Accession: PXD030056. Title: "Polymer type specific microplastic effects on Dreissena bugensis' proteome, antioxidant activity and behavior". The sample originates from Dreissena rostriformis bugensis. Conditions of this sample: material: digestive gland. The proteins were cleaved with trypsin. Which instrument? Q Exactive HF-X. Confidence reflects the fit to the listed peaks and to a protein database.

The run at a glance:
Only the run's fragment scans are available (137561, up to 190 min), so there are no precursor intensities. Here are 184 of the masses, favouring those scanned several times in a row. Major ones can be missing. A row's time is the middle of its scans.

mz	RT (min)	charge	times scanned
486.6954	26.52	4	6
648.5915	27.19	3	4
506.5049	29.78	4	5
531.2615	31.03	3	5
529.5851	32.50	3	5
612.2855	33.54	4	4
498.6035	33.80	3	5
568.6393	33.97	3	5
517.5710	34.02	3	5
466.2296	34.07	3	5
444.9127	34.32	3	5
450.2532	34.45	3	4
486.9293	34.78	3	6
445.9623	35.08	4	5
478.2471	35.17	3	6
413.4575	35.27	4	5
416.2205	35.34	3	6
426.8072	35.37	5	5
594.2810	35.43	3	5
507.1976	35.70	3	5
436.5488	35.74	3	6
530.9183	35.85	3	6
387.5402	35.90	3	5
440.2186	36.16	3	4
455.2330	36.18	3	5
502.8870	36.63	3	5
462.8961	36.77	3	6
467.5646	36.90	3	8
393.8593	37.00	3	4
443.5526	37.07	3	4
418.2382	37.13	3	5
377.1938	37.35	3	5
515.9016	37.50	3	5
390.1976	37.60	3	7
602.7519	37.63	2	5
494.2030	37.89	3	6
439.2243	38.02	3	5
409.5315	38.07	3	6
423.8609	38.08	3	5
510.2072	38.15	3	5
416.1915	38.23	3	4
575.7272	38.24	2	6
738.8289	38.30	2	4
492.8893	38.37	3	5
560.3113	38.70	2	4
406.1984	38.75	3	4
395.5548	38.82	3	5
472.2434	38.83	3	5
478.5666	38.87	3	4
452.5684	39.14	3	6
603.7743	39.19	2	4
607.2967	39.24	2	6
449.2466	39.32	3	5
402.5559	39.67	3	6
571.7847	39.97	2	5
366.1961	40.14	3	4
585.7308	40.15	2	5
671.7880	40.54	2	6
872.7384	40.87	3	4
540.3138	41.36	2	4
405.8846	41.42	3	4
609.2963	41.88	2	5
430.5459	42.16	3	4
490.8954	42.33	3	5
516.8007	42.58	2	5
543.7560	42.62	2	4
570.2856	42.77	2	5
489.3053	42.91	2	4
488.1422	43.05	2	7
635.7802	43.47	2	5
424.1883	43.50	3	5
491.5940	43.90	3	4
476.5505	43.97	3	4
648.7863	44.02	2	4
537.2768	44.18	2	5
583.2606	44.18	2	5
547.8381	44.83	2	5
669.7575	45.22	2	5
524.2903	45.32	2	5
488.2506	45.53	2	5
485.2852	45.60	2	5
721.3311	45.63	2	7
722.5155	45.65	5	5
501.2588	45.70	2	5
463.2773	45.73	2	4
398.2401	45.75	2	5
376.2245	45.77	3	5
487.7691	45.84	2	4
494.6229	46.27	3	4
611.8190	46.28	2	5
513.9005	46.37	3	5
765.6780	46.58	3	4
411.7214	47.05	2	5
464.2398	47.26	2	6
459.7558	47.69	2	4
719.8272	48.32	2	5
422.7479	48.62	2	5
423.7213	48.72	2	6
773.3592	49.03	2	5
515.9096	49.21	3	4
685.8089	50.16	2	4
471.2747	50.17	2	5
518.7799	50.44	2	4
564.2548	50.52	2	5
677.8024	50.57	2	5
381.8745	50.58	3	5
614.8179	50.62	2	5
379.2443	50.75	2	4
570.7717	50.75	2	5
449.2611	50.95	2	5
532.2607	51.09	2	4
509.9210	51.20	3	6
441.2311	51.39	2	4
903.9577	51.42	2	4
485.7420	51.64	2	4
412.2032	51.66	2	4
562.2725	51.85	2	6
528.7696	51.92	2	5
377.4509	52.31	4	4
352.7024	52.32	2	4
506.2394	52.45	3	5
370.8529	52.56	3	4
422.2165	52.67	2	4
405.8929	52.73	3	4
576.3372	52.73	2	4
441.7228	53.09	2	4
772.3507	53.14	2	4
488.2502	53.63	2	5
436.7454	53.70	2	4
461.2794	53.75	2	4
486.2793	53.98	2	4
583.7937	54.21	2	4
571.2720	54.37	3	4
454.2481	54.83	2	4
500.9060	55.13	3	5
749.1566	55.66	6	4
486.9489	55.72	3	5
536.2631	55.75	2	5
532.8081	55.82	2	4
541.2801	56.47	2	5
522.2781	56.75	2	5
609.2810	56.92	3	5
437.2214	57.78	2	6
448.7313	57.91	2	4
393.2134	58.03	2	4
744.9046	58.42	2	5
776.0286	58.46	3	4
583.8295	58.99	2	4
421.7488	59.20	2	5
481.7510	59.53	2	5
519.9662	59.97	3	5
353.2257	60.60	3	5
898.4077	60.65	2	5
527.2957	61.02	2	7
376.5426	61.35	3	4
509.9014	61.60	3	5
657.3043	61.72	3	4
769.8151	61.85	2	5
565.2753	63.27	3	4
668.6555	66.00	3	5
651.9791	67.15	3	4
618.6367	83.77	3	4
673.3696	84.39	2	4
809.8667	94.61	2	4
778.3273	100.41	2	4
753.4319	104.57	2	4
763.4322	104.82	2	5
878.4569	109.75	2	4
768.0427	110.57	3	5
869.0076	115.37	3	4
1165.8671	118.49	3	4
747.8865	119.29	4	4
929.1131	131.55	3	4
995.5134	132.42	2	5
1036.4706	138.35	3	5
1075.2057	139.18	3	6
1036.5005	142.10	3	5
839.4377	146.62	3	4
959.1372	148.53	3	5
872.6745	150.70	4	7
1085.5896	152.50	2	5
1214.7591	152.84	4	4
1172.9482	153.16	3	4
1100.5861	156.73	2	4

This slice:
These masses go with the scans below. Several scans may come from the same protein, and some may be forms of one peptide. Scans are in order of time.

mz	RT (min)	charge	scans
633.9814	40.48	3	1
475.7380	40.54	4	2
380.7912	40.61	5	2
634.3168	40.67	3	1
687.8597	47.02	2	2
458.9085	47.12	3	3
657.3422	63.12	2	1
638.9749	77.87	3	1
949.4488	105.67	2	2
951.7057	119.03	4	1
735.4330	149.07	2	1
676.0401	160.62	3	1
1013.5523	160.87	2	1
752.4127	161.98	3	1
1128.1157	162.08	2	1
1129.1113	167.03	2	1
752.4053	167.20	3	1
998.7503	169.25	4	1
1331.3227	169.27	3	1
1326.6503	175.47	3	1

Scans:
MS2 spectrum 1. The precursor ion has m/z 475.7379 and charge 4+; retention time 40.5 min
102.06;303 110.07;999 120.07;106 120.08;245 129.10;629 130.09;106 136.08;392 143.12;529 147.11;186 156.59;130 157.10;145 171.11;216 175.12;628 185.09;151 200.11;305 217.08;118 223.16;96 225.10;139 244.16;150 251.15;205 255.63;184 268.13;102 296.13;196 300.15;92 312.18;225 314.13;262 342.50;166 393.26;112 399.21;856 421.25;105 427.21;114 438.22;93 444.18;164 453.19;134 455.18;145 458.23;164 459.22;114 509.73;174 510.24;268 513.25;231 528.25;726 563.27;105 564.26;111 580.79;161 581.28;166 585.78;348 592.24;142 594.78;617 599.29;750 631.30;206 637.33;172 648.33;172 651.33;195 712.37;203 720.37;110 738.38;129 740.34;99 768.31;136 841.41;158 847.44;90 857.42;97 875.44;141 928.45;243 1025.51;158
Candidates: {"GLLHSETHPSEIAESHR": "99%"}
Protein: Histidine ammonia-lyase (DPMN_004066, A0A9D4RT81, Dreissena polymorpha)
Assignments: 102.06 is Imm-E | 110.07 is Imm-H | 143.12 is a2 | 156.59 is y2²⁺ | 157.10 is int PS-CO | 171.11 is b2 | 175.12 is y1 | 185.09 is int PS | 200.11 is y3²⁺ | 217.08 is int SE | 223.16 is int LH-CO | 225.10 is int HS | 251.15 is int LH | 255.63 is y4-H2O²⁺ | 296.13 is int PSE-H2O | 300.15 is y5²⁺ | 312.18 is y2 | 314.13 is int PSE | 342.50 is y9³⁺ | 393.26 is a4 | 399.21 is y3 | 421.25 is b4 | 438.22 is b8²⁺ | 455.18 is int HSET | 458.23 is b13³⁺ | 510.24 is y4-H2O | 513.25 is y9²⁺ | 528.25 is y4 | 581.28 is y5-H2O | 585.78 is b11-H2O²⁺ | 594.78 is b11²⁺ | 599.29 is y5 | 637.33 is b6 | 651.33 is b12²⁺ | 712.37 is y6 | 720.37 is b7-H2O | 738.38 is b7 | 740.34 is y13²⁺ | 841.41 is y7 | 847.44 is a8 | 857.42 is b8-H2O | 875.44 is b8 | 928.45 is y8 | 1025.51 is y9

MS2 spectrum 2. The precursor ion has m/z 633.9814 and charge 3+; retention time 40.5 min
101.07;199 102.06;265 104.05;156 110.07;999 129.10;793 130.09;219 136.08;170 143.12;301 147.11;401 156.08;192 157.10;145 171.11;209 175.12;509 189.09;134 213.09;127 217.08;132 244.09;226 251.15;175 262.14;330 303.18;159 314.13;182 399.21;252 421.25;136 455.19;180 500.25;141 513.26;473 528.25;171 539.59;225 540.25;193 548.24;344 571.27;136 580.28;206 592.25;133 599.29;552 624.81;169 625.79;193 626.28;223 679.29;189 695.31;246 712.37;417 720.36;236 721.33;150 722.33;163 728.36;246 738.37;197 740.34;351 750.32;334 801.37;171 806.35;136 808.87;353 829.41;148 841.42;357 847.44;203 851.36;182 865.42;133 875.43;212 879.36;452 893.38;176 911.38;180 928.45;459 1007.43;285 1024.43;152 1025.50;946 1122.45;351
Same neutral mass as scan 1, in a different charge state and at about the same time. The peaks in common include that scan's y4, y5, y6, y7, y8, y9, y9²⁺ and y13²⁺.
Candidates: {"GLLHSETHPSEIAESHR": "99%"}
Protein: Histidine ammonia-lyase (DPMN_004066, A0A9D4RT81, Dreissena polymorpha)
Assignments: 102.06 is Imm-E | 110.07 is Imm-H | 143.12 is a2 | 171.11 is b2 | 175.12 is y1 | 189.09 is int SE-CO | 217.08 is int SE | 251.15 is int LH | 314.13 is int PSE | 399.21 is y3 | 421.25 is b4 | 455.19 is int HSET | 513.26 is y9²⁺ | 528.25 is y4 | 539.59 is y14³⁺ | 599.29 is y5 | 712.37 is y6 | 720.36 is b7-H2O | 738.37 is b7 | 740.34 is y13²⁺ | 808.87 is y14²⁺ | 841.42 is y7 | 847.44 is a8 | 865.42 is y15²⁺ | 875.43 is b8 | 928.45 is y8 | 1025.50 is y9
Probable co-eluting peptide: RFEDMAEQDK/2 at m/z 634.78, with 147.11 is y1 | 262.14 is y2 | 548.24 is b4 | 679.29 is b5 | 750.32 is b6 | 879.36 is b7 | 1007.43 is b8 | 1122.45 is b9

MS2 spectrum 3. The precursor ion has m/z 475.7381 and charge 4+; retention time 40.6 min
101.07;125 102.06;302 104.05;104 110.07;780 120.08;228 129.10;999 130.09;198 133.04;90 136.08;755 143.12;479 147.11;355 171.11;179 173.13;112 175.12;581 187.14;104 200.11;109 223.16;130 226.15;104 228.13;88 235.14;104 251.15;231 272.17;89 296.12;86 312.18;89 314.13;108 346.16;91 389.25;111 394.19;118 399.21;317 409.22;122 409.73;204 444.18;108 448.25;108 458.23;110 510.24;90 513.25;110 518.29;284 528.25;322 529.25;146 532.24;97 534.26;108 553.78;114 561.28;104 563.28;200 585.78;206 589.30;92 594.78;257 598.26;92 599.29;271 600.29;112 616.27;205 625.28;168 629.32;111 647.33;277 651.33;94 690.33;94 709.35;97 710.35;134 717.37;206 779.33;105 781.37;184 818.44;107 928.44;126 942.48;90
The same precursor as scan 1 and at about the same time. The peaks in common include that scan's y1, y2, y3, y3²⁺, y4, y5, y8 and y9²⁺.
Candidates: {"GLLHSETHPSEIAESHR": "99%"}
Protein: Histidine ammonia-lyase (DPMN_004066, A0A9D4RT81, Dreissena polymorpha)
Assignments: 102.06 is Imm-E | 110.07 is Imm-H | 143.12 is a2 | 171.11 is b2 | 175.12 is y1 | 200.11 is y3²⁺ | 296.12 is int PSE-H2O | 312.18 is y2 | 314.13 is int PSE | 399.21 is y3 | 458.23 is b13³⁺ | 510.24 is y4-H2O | 513.25 is y9²⁺ | 528.25 is y4 | 585.78 is b11-H2O²⁺ | 594.78 is b11²⁺ | 599.29 is y5 | 651.33 is b12²⁺ | 928.44 is y8

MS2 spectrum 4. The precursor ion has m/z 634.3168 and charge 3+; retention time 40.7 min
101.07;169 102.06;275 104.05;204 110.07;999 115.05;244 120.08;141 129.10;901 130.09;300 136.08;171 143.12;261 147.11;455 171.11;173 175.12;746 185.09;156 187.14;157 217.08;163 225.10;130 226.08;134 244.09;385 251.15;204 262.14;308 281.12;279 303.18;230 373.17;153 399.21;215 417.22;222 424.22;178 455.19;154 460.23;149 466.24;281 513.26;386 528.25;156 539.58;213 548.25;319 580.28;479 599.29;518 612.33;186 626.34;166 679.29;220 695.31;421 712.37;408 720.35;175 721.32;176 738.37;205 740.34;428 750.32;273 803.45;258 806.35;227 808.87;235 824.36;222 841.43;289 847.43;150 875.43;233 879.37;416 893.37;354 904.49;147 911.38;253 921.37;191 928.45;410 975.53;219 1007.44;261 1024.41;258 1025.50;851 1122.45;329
Candidates: {"GLLHSETHPSEIAESHR via the M+1 peak": "99%"}
Protein: Histidine ammonia-lyase (DPMN_004066, A0A9D4RT81, Dreissena polymorpha)
Assignments: 102.06 is Imm-E | 110.07 is Imm-H | 143.12 is a2 | 171.11 is b2 | 175.12 is y1 | 399.21 is y3 | 455.19 is int HSET | 513.26 is y9²⁺ | 528.25 is y4 | 539.58 is y14³⁺ | 599.29 is y5 | 712.37 is y6 | 738.37 is b7 | 740.34 is y13²⁺ | 808.87 is y14²⁺ | 841.43 is y7 | 875.43 is b8 | 928.45 is y8 | 1025.50 is y9

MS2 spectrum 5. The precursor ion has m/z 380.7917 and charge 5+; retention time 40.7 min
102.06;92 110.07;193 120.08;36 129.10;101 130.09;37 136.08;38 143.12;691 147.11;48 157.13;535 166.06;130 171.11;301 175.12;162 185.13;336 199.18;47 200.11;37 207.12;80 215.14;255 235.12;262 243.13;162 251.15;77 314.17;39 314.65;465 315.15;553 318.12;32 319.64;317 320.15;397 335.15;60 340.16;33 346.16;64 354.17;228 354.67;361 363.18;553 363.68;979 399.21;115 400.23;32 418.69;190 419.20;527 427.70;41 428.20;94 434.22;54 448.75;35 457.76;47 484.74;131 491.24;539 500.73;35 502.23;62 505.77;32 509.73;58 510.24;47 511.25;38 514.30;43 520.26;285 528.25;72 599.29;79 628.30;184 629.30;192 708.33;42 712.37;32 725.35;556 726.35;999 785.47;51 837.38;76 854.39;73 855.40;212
The same neutral mass as scan 2, in a different charge state and at about the same time. Shared peaks include scan 2's b2, y1, y3, y4, y5 and y6.
Candidates: {"GLLHSETHPSEIAESHR": "90%"}
Protein: Histidine ammonia-lyase (DPMN_004066, A0A9D4RT81, Dreissena polymorpha)
Assignments: 102.06 is Imm-E | 110.07 is Imm-H | 143.12 is a2 | 171.11 is b2 | 175.12 is y1 | 200.11 is y3²⁺ | 399.21 is y3 | 510.24 is y4-H2O | 528.25 is y4 | 599.29 is y5 | 712.37 is y6
Probable co-eluting peptide: VAIEPHGVC[+57.0215]R/3 at m/z 379.87, with 335.15 is y2 | 434.22 is y3 | 491.24 is y4 | 628.30 is y5 | 725.35 is y6 | 854.39 is y7

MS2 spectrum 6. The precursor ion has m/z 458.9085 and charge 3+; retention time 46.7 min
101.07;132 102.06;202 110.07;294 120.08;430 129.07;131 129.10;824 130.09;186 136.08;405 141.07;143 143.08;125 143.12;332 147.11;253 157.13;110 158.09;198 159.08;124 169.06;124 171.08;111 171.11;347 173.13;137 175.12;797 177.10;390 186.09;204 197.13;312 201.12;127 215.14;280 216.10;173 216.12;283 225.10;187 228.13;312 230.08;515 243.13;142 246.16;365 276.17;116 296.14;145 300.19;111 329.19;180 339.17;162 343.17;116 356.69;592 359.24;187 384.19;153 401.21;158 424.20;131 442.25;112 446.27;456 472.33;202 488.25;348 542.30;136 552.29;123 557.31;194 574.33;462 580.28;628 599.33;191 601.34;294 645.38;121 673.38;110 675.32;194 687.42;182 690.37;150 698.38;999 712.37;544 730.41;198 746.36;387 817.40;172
Candidates: {"SHAAGVGPPLSPER": "99%"}
Protein: Histidine ammonia-lyase (DPMN_004066, A0A9D4RT81, Dreissena polymorpha)
Assignments: 102.06 is Imm-E | 110.07 is Imm-H | 158.09 is y1-NH3 | 175.12 is y1 | 225.10 is b2 | 228.13 is int AGV | 296.14 is b3 | 339.17 is b8²⁺ | 384.19 is y3-NH3 | 401.21 is y3 | 424.20 is b5 | 488.25 is y4 | 552.29 is a7 | 580.28 is b7 | 601.34 is y5 | 698.38 is y6

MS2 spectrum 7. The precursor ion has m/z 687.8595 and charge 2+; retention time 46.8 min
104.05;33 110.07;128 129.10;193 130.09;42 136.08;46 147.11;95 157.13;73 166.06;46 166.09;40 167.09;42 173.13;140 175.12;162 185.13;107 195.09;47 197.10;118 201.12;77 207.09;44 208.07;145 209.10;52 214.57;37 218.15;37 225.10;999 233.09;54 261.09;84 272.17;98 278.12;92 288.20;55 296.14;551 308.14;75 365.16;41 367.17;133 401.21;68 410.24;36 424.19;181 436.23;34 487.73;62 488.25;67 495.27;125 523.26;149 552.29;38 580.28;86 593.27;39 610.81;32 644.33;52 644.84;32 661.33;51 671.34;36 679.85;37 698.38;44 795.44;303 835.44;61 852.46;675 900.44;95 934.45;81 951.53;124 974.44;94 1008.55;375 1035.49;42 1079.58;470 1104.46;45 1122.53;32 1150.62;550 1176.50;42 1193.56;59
The same neutral mass as scan 6, at another charge and at about the same time. Shared peaks include that scan's b2, b3, b5, b7, y1, y3, y4 and y6.
Candidates: {"SHAAGVGPPLSPER": "99%"}
Protein: Histidine ammonia-lyase (DPMN_004066, A0A9D4RT81, Dreissena polymorpha)
Assignments: 110.07 is Imm-H | 173.13 is int LS-CO | 175.12 is y1 | 197.10 is a2 | 201.12 is int LS | 207.09 is b2-H2O | 209.10 is int HA | 225.10 is b2 | 278.12 is b3-H2O | 296.14 is b3 | 367.17 is b4 | 401.21 is y3 | 424.19 is b5 | 488.25 is y4 | 495.27 is a6 | 523.26 is b6 | 552.29 is a7 | 580.28 is b7 | 698.38 is y6 | 795.44 is y7 | 835.44 is y8-NH3 | 852.46 is y8 | 951.53 is y9 | 1008.55 is y10 | 1079.58 is y11 | 1150.62 is y12

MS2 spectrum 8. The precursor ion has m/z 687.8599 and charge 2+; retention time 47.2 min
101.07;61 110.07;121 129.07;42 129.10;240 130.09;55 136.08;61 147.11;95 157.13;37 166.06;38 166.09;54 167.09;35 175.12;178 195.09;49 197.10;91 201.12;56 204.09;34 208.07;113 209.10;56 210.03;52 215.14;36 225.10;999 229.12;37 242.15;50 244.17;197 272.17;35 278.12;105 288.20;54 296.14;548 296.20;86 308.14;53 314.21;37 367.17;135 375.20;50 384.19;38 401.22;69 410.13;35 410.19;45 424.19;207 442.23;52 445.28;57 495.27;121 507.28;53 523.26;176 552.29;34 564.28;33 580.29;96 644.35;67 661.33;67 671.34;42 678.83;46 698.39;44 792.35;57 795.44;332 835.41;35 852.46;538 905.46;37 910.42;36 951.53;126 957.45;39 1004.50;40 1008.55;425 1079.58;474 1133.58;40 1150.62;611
The same precursor as scan 7 and at about the same time. Recurring here: scan 7's y3, y6, y7, y8, y9, y10, y11 and y12.
Candidates: {"SHAAGVGPPLSPER": "99%"}
Protein: Histidine ammonia-lyase (DPMN_004066, A0A9D4RT81, Dreissena polymorpha)
Assignments: 101.07 is int AG-CO | 110.07 is Imm-H | 129.07 is int AG | 175.12 is y1 | 197.10 is a2 | 201.12 is int LS | 209.10 is int HA | 225.10 is b2 | 278.12 is b3-H2O | 296.14 is b3 | 367.17 is b4 | 384.19 is y3-NH3 | 401.22 is y3 | 424.19 is b5 | 495.27 is a6 | 523.26 is b6 | 552.29 is a7 | 580.29 is b7 | 644.35 is y13²⁺ | 698.39 is y6 | 795.44 is y7 | 852.46 is y8 | 951.53 is y9 | 1008.55 is y10 | 1079.58 is y11 | 1150.62 is y12

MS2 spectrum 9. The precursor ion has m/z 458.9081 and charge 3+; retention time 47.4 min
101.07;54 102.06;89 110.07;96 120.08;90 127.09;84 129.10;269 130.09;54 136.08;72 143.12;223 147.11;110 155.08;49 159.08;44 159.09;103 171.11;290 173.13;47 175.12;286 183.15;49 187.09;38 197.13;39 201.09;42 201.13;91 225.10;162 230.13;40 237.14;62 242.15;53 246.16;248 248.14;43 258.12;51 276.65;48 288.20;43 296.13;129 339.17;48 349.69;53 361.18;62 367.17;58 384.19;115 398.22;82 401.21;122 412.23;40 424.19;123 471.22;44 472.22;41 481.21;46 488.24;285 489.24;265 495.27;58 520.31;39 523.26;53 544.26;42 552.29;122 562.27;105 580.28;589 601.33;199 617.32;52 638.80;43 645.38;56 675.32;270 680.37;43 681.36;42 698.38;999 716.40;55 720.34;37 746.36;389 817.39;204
Same precursor as scan 6. Shared peaks include that scan's b5, b7, b8²⁺, y1, y3, y4, y5 and y6.
Candidates: {"SHAAGVGPPLSPER": "99%"}
Protein: Histidine ammonia-lyase (DPMN_004066, A0A9D4RT81, Dreissena polymorpha)
Assignments: 102.06 is Imm-E | 110.07 is Imm-H | 127.09 is int GP-CO | 155.08 is int GP | 175.12 is y1 | 225.10 is b2 | 296.13 is b3 | 339.17 is b8²⁺ | 349.69 is y6²⁺ | 367.17 is b4 | 384.19 is y3-NH3 | 398.22 is y7²⁺ | 401.21 is y3 | 424.19 is b5 | 471.22 is y4-NH3 | 488.24 is y4 | 495.27 is a6 | 523.26 is b6 | 552.29 is a7 | 562.27 is b7-H2O | 580.28 is b7 | 601.33 is y5 | 680.37 is y6-H2O | 681.36 is y6-NH3 | 698.38 is y6

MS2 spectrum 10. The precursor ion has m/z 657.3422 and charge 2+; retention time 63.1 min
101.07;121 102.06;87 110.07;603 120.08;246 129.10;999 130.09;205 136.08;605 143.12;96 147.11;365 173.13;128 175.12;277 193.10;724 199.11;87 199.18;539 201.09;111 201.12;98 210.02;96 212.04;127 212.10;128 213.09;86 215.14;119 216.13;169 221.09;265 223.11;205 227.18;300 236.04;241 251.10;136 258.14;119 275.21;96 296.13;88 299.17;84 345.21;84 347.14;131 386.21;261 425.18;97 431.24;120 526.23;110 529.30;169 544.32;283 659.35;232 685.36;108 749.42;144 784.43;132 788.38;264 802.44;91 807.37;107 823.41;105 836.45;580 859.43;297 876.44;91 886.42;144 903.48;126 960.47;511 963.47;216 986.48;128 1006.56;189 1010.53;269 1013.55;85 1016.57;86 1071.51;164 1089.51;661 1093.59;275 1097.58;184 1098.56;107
Candidates: {"GYSGISMETLKK": "99%"}
Protein: Histidine ammonia-lyase (DPMN_004066, A0A9D4RT81, Dreissena polymorpha)
Assignments: 102.06 is Imm-E | 129.10 is y1-H2O | 130.09 is y1-NH3 | 136.08 is Imm-Y | 147.11 is y1 | 193.10 is a2 | 221.09 is b2 | 258.14 is int SGI | 275.21 is y2 | 347.14 is b4-H2O | 749.42 is y6 | 836.45 is y7 | 1006.56 is y9 | 1093.59 is y10

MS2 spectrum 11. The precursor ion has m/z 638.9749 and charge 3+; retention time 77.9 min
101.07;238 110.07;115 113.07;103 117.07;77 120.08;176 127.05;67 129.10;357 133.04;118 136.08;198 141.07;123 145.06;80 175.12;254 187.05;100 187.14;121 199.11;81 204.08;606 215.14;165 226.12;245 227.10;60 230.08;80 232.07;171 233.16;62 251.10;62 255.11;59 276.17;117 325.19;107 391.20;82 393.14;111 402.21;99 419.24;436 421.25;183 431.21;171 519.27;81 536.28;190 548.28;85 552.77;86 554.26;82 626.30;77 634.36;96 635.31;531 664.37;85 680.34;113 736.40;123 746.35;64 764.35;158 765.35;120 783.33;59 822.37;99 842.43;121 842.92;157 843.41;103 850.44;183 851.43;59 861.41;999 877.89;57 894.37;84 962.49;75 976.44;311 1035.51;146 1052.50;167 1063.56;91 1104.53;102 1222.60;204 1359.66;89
Candidates: {"C[+57.0215]APQVHGISNDTVDFVR": "99%"}
Protein: Histidine ammonia-lyase (DPMN_004066, A0A9D4RT81, Dreissena polymorpha)
Assignments: 101.07 is Imm-Q | 110.07 is Imm-H | 120.08 is Imm-F | 133.04 is a1 | 175.12 is y1 | 204.08 is a2 | 232.07 is b2 | 325.19 is int PQV | 421.25 is y3 | 519.27 is int PQVHG | 536.28 is y4 | 680.34 is y12²⁺ | 736.40 is y6 | 842.43 is y15²⁺ | 851.43 is y7 | 1052.50 is y9 | 1222.60 is y11 | 1359.66 is y12
Probable co-eluting peptide: GSQNDYFKDPESEPFR/3 at m/z 639.29, with 145.06 is b2 | 419.24 is y3 | 548.28 is y4 | 635.31 is y5 | 764.35 is y6 | 861.41 is y7 | 976.44 is y8 | 1104.53 is y9

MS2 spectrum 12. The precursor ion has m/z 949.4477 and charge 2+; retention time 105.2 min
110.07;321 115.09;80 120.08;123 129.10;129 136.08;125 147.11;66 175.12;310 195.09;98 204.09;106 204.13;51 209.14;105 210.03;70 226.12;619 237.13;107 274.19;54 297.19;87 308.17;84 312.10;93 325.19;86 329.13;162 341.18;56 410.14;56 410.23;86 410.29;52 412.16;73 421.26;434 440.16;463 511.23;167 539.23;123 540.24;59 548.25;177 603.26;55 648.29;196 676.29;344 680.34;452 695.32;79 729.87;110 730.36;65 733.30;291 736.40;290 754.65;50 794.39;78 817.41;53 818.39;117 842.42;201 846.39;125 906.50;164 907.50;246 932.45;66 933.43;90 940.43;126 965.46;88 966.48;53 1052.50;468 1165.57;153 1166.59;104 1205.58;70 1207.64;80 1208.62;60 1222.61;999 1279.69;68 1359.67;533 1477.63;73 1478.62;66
Against scan 11, this peptide measures about 17.02 Da lighter. The peaks in common include that scan's y1, y3, y6, y9, y11, y12 and y12²⁺.
Candidates: {"C[+57.0215]APQ[-17.0265]VHGISNDTVDFVR": "60%"}
Protein: Histidine ammonia-lyase (DPMN_004066, A0A9D4RT81, Dreissena polymorpha), if the peptide is right
Assignments: 110.07 is Imm-H | 120.08 is Imm-F | 175.12 is y1 | 195.09 is int HG | 209.14 is int VH-CO | 237.13 is int VH | 274.19 is y2 | 308.17 is int HGI | 329.13 is b3 | 412.16 is a4 | 421.26 is y3 | 440.16 is b4 | 511.23 is a5 | 539.23 is b5 | 648.29 is a6 | 676.29 is b6 | 680.34 is y12²⁺ | 729.87 is y13²⁺ | 733.30 is b7 | 736.40 is y6 | 818.39 is a8 | 846.39 is b8 | 940.43 is p-H2O²⁺ | 965.46 is y8 | 1052.50 is y9 | 1165.57 is y10 | 1205.58 is y11-NH3 | 1222.61 is y11 | 1359.67 is y12 | 1477.63 is b14

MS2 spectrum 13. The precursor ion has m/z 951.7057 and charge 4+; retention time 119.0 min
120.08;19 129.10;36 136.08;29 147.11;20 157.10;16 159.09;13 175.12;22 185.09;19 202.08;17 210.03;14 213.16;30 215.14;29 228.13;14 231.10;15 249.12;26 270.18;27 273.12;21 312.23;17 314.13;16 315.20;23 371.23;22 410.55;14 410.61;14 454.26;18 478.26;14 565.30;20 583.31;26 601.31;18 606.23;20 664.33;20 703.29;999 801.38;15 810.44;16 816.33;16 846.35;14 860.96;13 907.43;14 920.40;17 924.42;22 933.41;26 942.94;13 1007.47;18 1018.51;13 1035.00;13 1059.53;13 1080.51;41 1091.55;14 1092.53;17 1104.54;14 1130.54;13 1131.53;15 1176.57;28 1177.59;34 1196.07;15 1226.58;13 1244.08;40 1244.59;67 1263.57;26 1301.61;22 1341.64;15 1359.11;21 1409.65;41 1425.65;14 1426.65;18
Candidates: {"GVITTEINSATDNPMVFAEHGEIISGGN[+0.9840]FHGEYPAK": "30%", "GVITTEINSATDN[+0.9840]PMVFAEHGEIISGGNFHGEYPAK": "20%", "GVITTEINSATDNPMVFAEHGEIISGGNFHGEYPAK via the M+1 peak": "5%"}
Protein: Histidine ammonia-lyase (DPMN_004066, A0A9D4RT81, Dreissena polymorpha), if the peptide is right
Assignments under the best match: 120.08 is Imm-F | 129.10 is a2 | 136.08 is Imm-Y | 147.11 is y1 | 157.10 is b2 | 202.08 is int SGG | 270.18 is b3 | 273.12 is int NSA | 315.20 is y3 | 371.23 is b4 | 454.26 is b5-H2O | 478.26 is y4 | 583.31 is b6-H2O | 601.31 is b6 | 664.33 is y6 | 801.38 is y7 | 810.44 is b8-H2O | 907.43 is y17²⁺ | 1007.47 is y19²⁺ | 1130.54 is y21²⁺ | 1196.07 is y22²⁺ | 1244.59 is y23²⁺ | 1301.61 is y24²⁺ | 1359.11 is y25²⁺ | 1409.65 is y26²⁺

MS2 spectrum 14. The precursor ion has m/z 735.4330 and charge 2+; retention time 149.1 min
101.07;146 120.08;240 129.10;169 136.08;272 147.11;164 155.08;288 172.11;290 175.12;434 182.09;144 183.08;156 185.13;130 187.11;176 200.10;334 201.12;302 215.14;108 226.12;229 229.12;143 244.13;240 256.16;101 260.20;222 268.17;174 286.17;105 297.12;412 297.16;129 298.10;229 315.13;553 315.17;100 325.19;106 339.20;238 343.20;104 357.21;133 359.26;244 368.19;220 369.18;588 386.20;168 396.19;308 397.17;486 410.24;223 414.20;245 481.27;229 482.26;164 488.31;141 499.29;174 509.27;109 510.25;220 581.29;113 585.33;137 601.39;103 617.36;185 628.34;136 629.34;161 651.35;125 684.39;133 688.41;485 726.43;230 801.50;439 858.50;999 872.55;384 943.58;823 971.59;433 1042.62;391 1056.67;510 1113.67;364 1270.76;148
Candidates: {"QADVIAALSLEVLK": "99%"}
Protein: Histidine ammonia-lyase (DPMN_004066, A0A9D4RT81, Dreissena polymorpha)
Assignments: 101.07 is a1 | 129.10 is y1-H2O | 147.11 is y1 | 172.11 is a2 | 182.09 is b2-H2O | 183.08 is b2-NH3 | 185.13 is int IA | 200.10 is b2 | 201.12 is int LS | 229.12 is int EV | 256.16 is int IAA | 260.20 is y2 | 297.12 is b3-H2O | 298.10 is b3-NH3 | 315.13 is b3 | 343.20 is int AALS | 359.26 is y3 | 386.20 is a4 | 396.19 is b4-H2O | 397.17 is b4-NH3 | 414.20 is b4 | 488.31 is y4 | 509.27 is b5-H2O | 510.25 is b5-NH3 | 581.29 is b6-NH3 | 601.39 is y5 | 651.35 is b7-H2O | 726.43 is p-H2O²⁺ | 872.55 is y8 | 943.58 is y9 | 1056.67 is y10 | 1270.76 is y12

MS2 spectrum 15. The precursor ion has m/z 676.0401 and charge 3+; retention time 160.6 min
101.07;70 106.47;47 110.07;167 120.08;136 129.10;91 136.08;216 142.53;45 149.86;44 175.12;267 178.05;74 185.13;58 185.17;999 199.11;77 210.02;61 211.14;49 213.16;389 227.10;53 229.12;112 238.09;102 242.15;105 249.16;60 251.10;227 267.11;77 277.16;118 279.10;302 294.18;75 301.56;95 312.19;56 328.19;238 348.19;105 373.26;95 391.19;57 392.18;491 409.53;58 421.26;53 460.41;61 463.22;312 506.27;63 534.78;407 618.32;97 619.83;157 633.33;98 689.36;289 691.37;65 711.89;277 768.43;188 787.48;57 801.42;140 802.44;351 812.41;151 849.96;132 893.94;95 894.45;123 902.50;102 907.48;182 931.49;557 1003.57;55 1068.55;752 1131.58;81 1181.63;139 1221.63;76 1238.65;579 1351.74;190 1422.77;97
Candidates: no reliable match

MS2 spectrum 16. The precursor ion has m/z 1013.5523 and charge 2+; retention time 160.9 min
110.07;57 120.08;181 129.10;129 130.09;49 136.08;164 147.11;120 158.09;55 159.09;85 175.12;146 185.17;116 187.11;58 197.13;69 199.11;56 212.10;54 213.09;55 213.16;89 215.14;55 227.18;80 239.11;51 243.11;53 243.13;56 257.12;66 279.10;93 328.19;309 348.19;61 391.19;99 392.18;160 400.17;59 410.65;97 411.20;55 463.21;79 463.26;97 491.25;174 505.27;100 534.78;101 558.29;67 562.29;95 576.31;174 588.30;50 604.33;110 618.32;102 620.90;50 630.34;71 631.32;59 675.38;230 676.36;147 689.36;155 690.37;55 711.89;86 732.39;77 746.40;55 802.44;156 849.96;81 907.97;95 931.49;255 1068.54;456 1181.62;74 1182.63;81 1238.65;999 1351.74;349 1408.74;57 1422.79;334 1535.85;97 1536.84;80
Candidates: unidentified

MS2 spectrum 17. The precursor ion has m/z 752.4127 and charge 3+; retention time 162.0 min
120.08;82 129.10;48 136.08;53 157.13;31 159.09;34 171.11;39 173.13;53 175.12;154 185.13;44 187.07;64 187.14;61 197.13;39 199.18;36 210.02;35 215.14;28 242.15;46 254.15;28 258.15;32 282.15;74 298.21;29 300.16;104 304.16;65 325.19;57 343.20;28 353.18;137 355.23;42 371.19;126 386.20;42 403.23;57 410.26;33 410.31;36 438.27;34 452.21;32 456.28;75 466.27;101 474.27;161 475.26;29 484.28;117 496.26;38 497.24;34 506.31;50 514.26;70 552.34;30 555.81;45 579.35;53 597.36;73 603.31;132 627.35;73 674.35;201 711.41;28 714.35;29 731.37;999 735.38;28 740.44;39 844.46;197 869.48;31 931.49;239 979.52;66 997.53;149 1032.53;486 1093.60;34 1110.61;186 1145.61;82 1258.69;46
Candidates: {"EGLALINGTQLITSLGAEAVER": "99%"}
Protein: Histidine ammonia-lyase (DPMN_004066, A0A9D4RT81, Dreissena polymorpha)
Assignments: 157.13 is int LA-CO | 171.11 is int GL | 175.12 is y1 | 185.13 is int LA | 187.07 is b2 | 187.14 is int IT-CO | 197.13 is int IT-H2O | 215.14 is int IT | 242.15 is int QL | 258.15 is int SLG | 282.15 is b3-H2O | 298.21 is int LAL | 300.16 is b3 | 304.16 is y2 | 343.20 is a4 | 353.18 is b4-H2O | 355.23 is int QLI | 371.19 is b4 | 386.20 is y3-NH3 | 403.23 is y3 | 456.28 is a5 | 466.27 is b5-H2O | 474.27 is y4 | 484.28 is b5 | 579.35 is b6-H2O | 597.36 is b6 | 603.31 is y5 | 674.35 is y6 | 711.41 is b7 | 714.35 is y7-NH3 | 731.37 is y7 | 844.46 is y8 | 869.48 is b9 | 931.49 is y9 | 979.52 is b10-H2O | 997.53 is b10 | 1032.53 is y10 | 1093.60 is b11-NH3 | 1110.61 is b11 | 1145.61 is y11 | 1258.69 is y12

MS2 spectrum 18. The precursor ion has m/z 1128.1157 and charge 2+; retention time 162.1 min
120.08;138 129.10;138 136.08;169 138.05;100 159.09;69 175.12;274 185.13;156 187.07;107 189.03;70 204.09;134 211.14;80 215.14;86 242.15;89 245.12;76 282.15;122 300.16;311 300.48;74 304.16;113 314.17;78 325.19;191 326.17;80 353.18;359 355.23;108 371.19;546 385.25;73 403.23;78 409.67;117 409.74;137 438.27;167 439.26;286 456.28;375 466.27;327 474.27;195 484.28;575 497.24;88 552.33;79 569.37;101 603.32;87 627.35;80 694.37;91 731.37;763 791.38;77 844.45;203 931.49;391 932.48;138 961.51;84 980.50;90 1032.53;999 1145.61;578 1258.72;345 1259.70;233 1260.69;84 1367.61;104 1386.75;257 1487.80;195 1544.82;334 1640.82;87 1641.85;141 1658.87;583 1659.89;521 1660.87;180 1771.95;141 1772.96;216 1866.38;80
The same neutral mass as scan 17, in a different charge state and at about the same time. The peaks in common include scan 17's y3, y4, y7, y8, y9, y10, y11 and y12.
Candidates: {"EGLALINGTQLITSLGAEAVER": "99%"}
Protein: Histidine ammonia-lyase (DPMN_004066, A0A9D4RT81, Dreissena polymorpha)
Assignments: 175.12 is y1 | 185.13 is int LA | 187.07 is b2 | 215.14 is int IT | 242.15 is int QL | 282.15 is b3-H2O | 300.16 is b3 | 304.16 is y2 | 353.18 is b4-H2O | 355.23 is int QLI | 371.19 is b4 | 403.23 is y3 | 456.28 is a5 | 466.27 is b5-H2O | 474.27 is y4 | 484.28 is b5 | 694.37 is b7-NH3 | 731.37 is y7 | 844.45 is y8 | 931.49 is y9 | 980.50 is b10-NH3 | 1032.53 is y10 | 1145.61 is y11 | 1258.72 is y12 | 1386.75 is y13 | 1487.80 is y14 | 1544.82 is y15 | 1641.85 is y16-NH3 | 1658.87 is y16 | 1771.95 is y17 | 1772.96 is y17 13C

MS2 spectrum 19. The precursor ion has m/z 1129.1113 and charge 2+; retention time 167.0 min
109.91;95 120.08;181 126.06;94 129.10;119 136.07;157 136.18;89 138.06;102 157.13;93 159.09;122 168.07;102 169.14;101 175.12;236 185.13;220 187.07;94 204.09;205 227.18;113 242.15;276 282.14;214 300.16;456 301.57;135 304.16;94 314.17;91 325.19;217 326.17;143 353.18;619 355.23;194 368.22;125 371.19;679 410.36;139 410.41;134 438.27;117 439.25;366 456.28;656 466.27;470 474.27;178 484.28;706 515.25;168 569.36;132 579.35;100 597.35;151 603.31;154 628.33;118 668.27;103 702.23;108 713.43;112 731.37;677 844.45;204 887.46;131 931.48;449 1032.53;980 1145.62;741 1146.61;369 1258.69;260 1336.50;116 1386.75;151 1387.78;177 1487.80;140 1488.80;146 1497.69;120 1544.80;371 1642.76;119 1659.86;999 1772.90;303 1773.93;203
Candidates: {"EGLALIN[+0.9840]GTQLITSLGAEAVER via the M+1 peak": "90%"}
Protein: Histidine ammonia-lyase (DPMN_004066, A0A9D4RT81, Dreissena polymorpha)
Assignments: 157.13 is int LA-CO | 175.12 is y1 | 185.13 is int LA | 187.07 is b2 | 227.18 is int LI | 242.15 is int QL | 282.14 is b3-H2O | 300.16 is b3 | 304.16 is y2 | 353.18 is b4-H2O | 355.23 is int QLI | 371.19 is b4 | 456.28 is a5 | 466.27 is b5-H2O | 474.27 is y4 | 484.28 is b5 | 569.36 is a6 | 579.35 is b6-H2O | 597.35 is b6 | 603.31 is y5 | 731.37 is y7 | 844.45 is y8 | 931.48 is y9 | 1032.53 is y10 | 1145.62 is y11 | 1258.69 is y12 | 1386.75 is y13 | 1487.80 is y14 | 1488.80 is y14 13C | 1659.86 is y16

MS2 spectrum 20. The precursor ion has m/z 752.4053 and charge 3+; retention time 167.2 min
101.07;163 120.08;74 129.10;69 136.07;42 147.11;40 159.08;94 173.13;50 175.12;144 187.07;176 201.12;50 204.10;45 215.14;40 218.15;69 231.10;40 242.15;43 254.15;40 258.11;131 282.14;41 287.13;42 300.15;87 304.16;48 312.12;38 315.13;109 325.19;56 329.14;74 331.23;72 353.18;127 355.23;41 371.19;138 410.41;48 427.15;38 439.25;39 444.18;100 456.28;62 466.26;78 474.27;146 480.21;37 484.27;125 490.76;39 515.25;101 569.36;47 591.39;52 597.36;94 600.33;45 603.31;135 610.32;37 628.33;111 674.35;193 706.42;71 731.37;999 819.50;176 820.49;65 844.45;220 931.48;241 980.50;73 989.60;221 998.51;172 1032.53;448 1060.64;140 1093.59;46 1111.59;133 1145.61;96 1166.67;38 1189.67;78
Same precursor as scan 17, but 5 min later. The peaks in common include that scan's y4, y5, y6, y7, y8, y9, y10 and y11.
Candidates: {"EGLALINGTQLITSLGAEAVER": "90%"}
Protein: Histidine ammonia-lyase (DPMN_004066, A0A9D4RT81, Dreissena polymorpha)
Assignments: 101.07 is Imm-Q | 159.08 is a2 | 173.13 is int SL-CO | 175.12 is y1 | 187.07 is b2 | 201.12 is int SL | 215.14 is int IT | 242.15 is int QL | 258.11 is int GAE | 282.14 is b3-H2O | 287.13 is y2-NH3 | 300.15 is b3 | 304.16 is y2 | 329.14 is int GAEA | 353.18 is b4-H2O | 355.23 is int QLI | 371.19 is b4 | 456.28 is a5 | 466.26 is b5-H2O | 474.27 is y4 | 484.27 is b5 | 569.36 is a6 | 597.36 is b6 | 603.31 is y5 | 674.35 is y6 | 731.37 is y7 | 844.45 is y8 | 931.48 is y9 | 980.50 is b10-NH3 | 1032.53 is y10 | 1093.59 is b11-NH3 | 1145.61 is y11

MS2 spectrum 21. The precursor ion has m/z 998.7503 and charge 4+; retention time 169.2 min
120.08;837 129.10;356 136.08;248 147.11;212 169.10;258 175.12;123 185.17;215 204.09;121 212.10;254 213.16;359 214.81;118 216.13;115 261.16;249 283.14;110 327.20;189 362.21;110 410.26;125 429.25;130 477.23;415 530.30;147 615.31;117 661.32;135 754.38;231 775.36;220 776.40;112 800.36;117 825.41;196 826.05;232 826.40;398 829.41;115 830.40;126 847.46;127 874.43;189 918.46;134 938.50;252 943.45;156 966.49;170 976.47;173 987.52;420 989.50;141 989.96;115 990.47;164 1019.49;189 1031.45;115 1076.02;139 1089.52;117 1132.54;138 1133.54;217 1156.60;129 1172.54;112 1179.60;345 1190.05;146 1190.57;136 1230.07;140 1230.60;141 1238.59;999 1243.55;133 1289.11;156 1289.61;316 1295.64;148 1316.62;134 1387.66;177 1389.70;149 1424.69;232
Candidates: {"LVNPAYSELPAFLTPDGGLNSGFM[+15.9949]IAHC[+57.0215]TAAALVSENK": "75%", "LVNPAYSELPAFLTPDGGLNSGFMIAH[+15.9949]C[+57.0215]TAAALVSENK": "15%"}
Localization is not certain.
Protein: Histidine ammonia-lyase (DPMN_004066, A0A9D4RT81, Dreissena polymorpha)
Assignments under the best match: 120.08 is Imm-F | 129.10 is y1-H2O | 136.08 is Imm-Y | 147.11 is y1 | 185.17 is a2 | 213.16 is b2 | 261.16 is y2 | 283.14 is int NPA | 327.20 is b3 | 362.21 is int FLT | 429.25 is int LPAF | 477.23 is y4 | 530.30 is int PAFLT | 661.32 is int PAYSEL | 826.05 is y24³⁺ | 874.43 is b8 | 918.46 is y17²⁺ | 987.52 is b9 | 1132.54 is y22²⁺ | 1190.05 is y23²⁺ | 1230.07 is y24-NH3²⁺ | 1238.59 is y24²⁺ | 1289.11 is y25²⁺ | 1289.61 is y25²⁺ 13C

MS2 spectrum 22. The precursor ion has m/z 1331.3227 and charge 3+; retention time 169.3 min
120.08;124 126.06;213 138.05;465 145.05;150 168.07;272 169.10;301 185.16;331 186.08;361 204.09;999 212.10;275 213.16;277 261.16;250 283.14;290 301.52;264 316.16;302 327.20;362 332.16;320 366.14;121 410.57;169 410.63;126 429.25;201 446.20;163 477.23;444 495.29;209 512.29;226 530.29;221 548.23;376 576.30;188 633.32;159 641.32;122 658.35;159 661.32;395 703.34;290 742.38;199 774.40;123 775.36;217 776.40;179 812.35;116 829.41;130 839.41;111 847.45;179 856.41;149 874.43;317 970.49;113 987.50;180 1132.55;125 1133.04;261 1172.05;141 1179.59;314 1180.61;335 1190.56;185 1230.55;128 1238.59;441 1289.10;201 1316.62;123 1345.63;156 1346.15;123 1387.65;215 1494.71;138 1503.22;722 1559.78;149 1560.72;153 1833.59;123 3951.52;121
Candidates: {"LVNPAYSELPAFLTPDGGLNSGFM[+15.9949]IAHC[+57.0215]TAAALVSENK": "55%", "LVNPAYSELPAFLTPDGGLNSGFMIAH[+15.9949]C[+57.0215]TAAALVSENK": "30%"}
Localization is not certain.
Protein: Histidine ammonia-lyase (DPMN_004066, A0A9D4RT81, Dreissena polymorpha)
Assignments under the best match: 120.08 is Imm-F | 185.16 is a2 | 213.16 is b2 | 261.16 is y2 | 283.14 is int NPA | 316.16 is int PAF | 327.20 is b3 | 332.16 is int PAY | 429.25 is int LPAF | 446.20 is int NPAY | 477.23 is y4 | 495.29 is b5 | 530.29 is int PAFLT | 548.23 is int PAYSE | 576.30 is y5 | 641.32 is b6-NH3 | 658.35 is b6 | 661.32 is int PAYSEL | 856.41 is b8-H2O | 874.43 is b8 | 970.49 is b9-NH3 | 987.50 is b9 | 1132.55 is y22²⁺ | 1133.04 is y22²⁺ 13C | 1238.59 is y24²⁺ | 1289.10 is y25²⁺ | 1345.63 is y26²⁺ | 1494.71 is y29-NH3²⁺ | 1503.22 is y29²⁺ | 1559.78 is y30²⁺

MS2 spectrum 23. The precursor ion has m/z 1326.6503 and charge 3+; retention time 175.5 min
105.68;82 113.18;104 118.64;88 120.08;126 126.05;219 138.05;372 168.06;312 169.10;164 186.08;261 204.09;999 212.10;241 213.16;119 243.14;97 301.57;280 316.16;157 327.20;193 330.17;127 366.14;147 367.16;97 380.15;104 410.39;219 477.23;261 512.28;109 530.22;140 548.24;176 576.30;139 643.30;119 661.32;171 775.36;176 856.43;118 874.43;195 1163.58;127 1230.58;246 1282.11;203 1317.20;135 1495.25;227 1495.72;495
Candidates: {"LVNPAYSELPAFLTPDGGLN[+0.9840]SGFMIAHC[+57.0215]TAAALVSENK via the M+1 peak": "45%", "LVNPAYSELPAFLTPDGGLNSGFMIAHC[+57.0215]TAAALVSENK via the M+2 peak": "15%"}
Either deamidation, or the instrument picked a heavier isotope.
Protein: Histidine ammonia-lyase (DPMN_004066, A0A9D4RT81, Dreissena polymorpha), if the peptide is right
Assignments under the best match: 120.08 is Imm-F | 213.16 is b2 | 316.16 is int PAF | 327.20 is b3 | 330.17 is int SEL | 477.23 is y4 | 548.24 is int PAYSE | 576.30 is y5 | 661.32 is int PAYSEL | 874.43 is b8 | 1163.58 is y11 | 1495.72 is y29²⁺

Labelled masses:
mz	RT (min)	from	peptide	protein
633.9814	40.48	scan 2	GLLHSETHPSEIAESHR	Histidine ammonia-lyase (A0A9D4RT81)
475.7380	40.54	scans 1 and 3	GLLHSETHPSEIAESHR	Histidine ammonia-lyase (A0A9D4RT81)
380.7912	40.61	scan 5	GLLHSETHPSEIAESHR	Histidine ammonia-lyase (A0A9D4RT81)
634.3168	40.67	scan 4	GLLHSETHPSEIAESHR via the M+1 peak	Histidine ammonia-lyase (A0A9D4RT81)
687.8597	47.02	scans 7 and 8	SHAAGVGPPLSPER	Histidine ammonia-lyase (A0A9D4RT81)
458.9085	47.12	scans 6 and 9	SHAAGVGPPLSPER	Histidine ammonia-lyase (A0A9D4RT81)
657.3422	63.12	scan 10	GYSGISMETLKK	Histidine ammonia-lyase (A0A9D4RT81)
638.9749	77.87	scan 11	C[+57.0215]APQVHGISNDTVDFVR	Histidine ammonia-lyase (A0A9D4RT81)
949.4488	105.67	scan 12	C[+57.0215]APQ[-17.0265]VHGISNDTVDFVR (uncertain)	Histidine ammonia-lyase (A0A9D4RT81), if the peptide is right
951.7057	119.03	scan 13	GVITTEINSATDNPMVFAEHGEIISGGN[+0.9840]FHGEYPAK (only a guess)	Histidine ammonia-lyase (A0A9D4RT81), if the peptide is right
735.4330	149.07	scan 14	QADVIAALSLEVLK	Histidine ammonia-lyase (A0A9D4RT81)
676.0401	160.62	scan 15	no label	-
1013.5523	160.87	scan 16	no label	-
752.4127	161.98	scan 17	EGLALINGTQLITSLGAEAVER	Histidine ammonia-lyase (A0A9D4RT81)
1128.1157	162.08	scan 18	EGLALINGTQLITSLGAEAVER	Histidine ammonia-lyase (A0A9D4RT81)
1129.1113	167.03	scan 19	EGLALIN[+0.9840]GTQLITSLGAEAVER via the M+1 peak	Histidine ammonia-lyase (A0A9D4RT81)
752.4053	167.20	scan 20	EGLALINGTQLITSLGAEAVER	Histidine ammonia-lyase (A0A9D4RT81)
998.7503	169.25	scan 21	LVNPAYSELPAFLTPDGGLNSGFM[+15.9949]IAHC[+57.0215]TAAALVSENK (site uncertain)	Histidine ammonia-lyase (A0A9D4RT81)
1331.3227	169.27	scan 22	LVNPAYSELPAFLTPDGGLNSGFM[+15.9949]IAHC[+57.0215]TAAALVSENK (site uncertain)	Histidine ammonia-lyase (A0A9D4RT81)
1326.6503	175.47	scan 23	LVNPAYSELPAFLTPDGGLN[+0.9840]SGFMIAHC[+57.0215]TAAALVSENK via the M+1 peak (only a guess)	Histidine ammonia-lyase (A0A9D4RT81), if the peptide is right

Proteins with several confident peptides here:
- Scans 1, 2, 3, 4, 5, 6, 7, 8, 9, 10, 11, 14, 17, 18, 19, 20, 21 and 22: 7 peptides of Histidine ammonia-lyase (DPMN_004066, A0A9D4RT81, Dreissena polymorpha). These scans cover residues 192-205, 220-231, 300-321, 328-341, 369-385, 398-414 and 473-510 of its 659 residues. Scans 12, 13 and 23 may belong here too.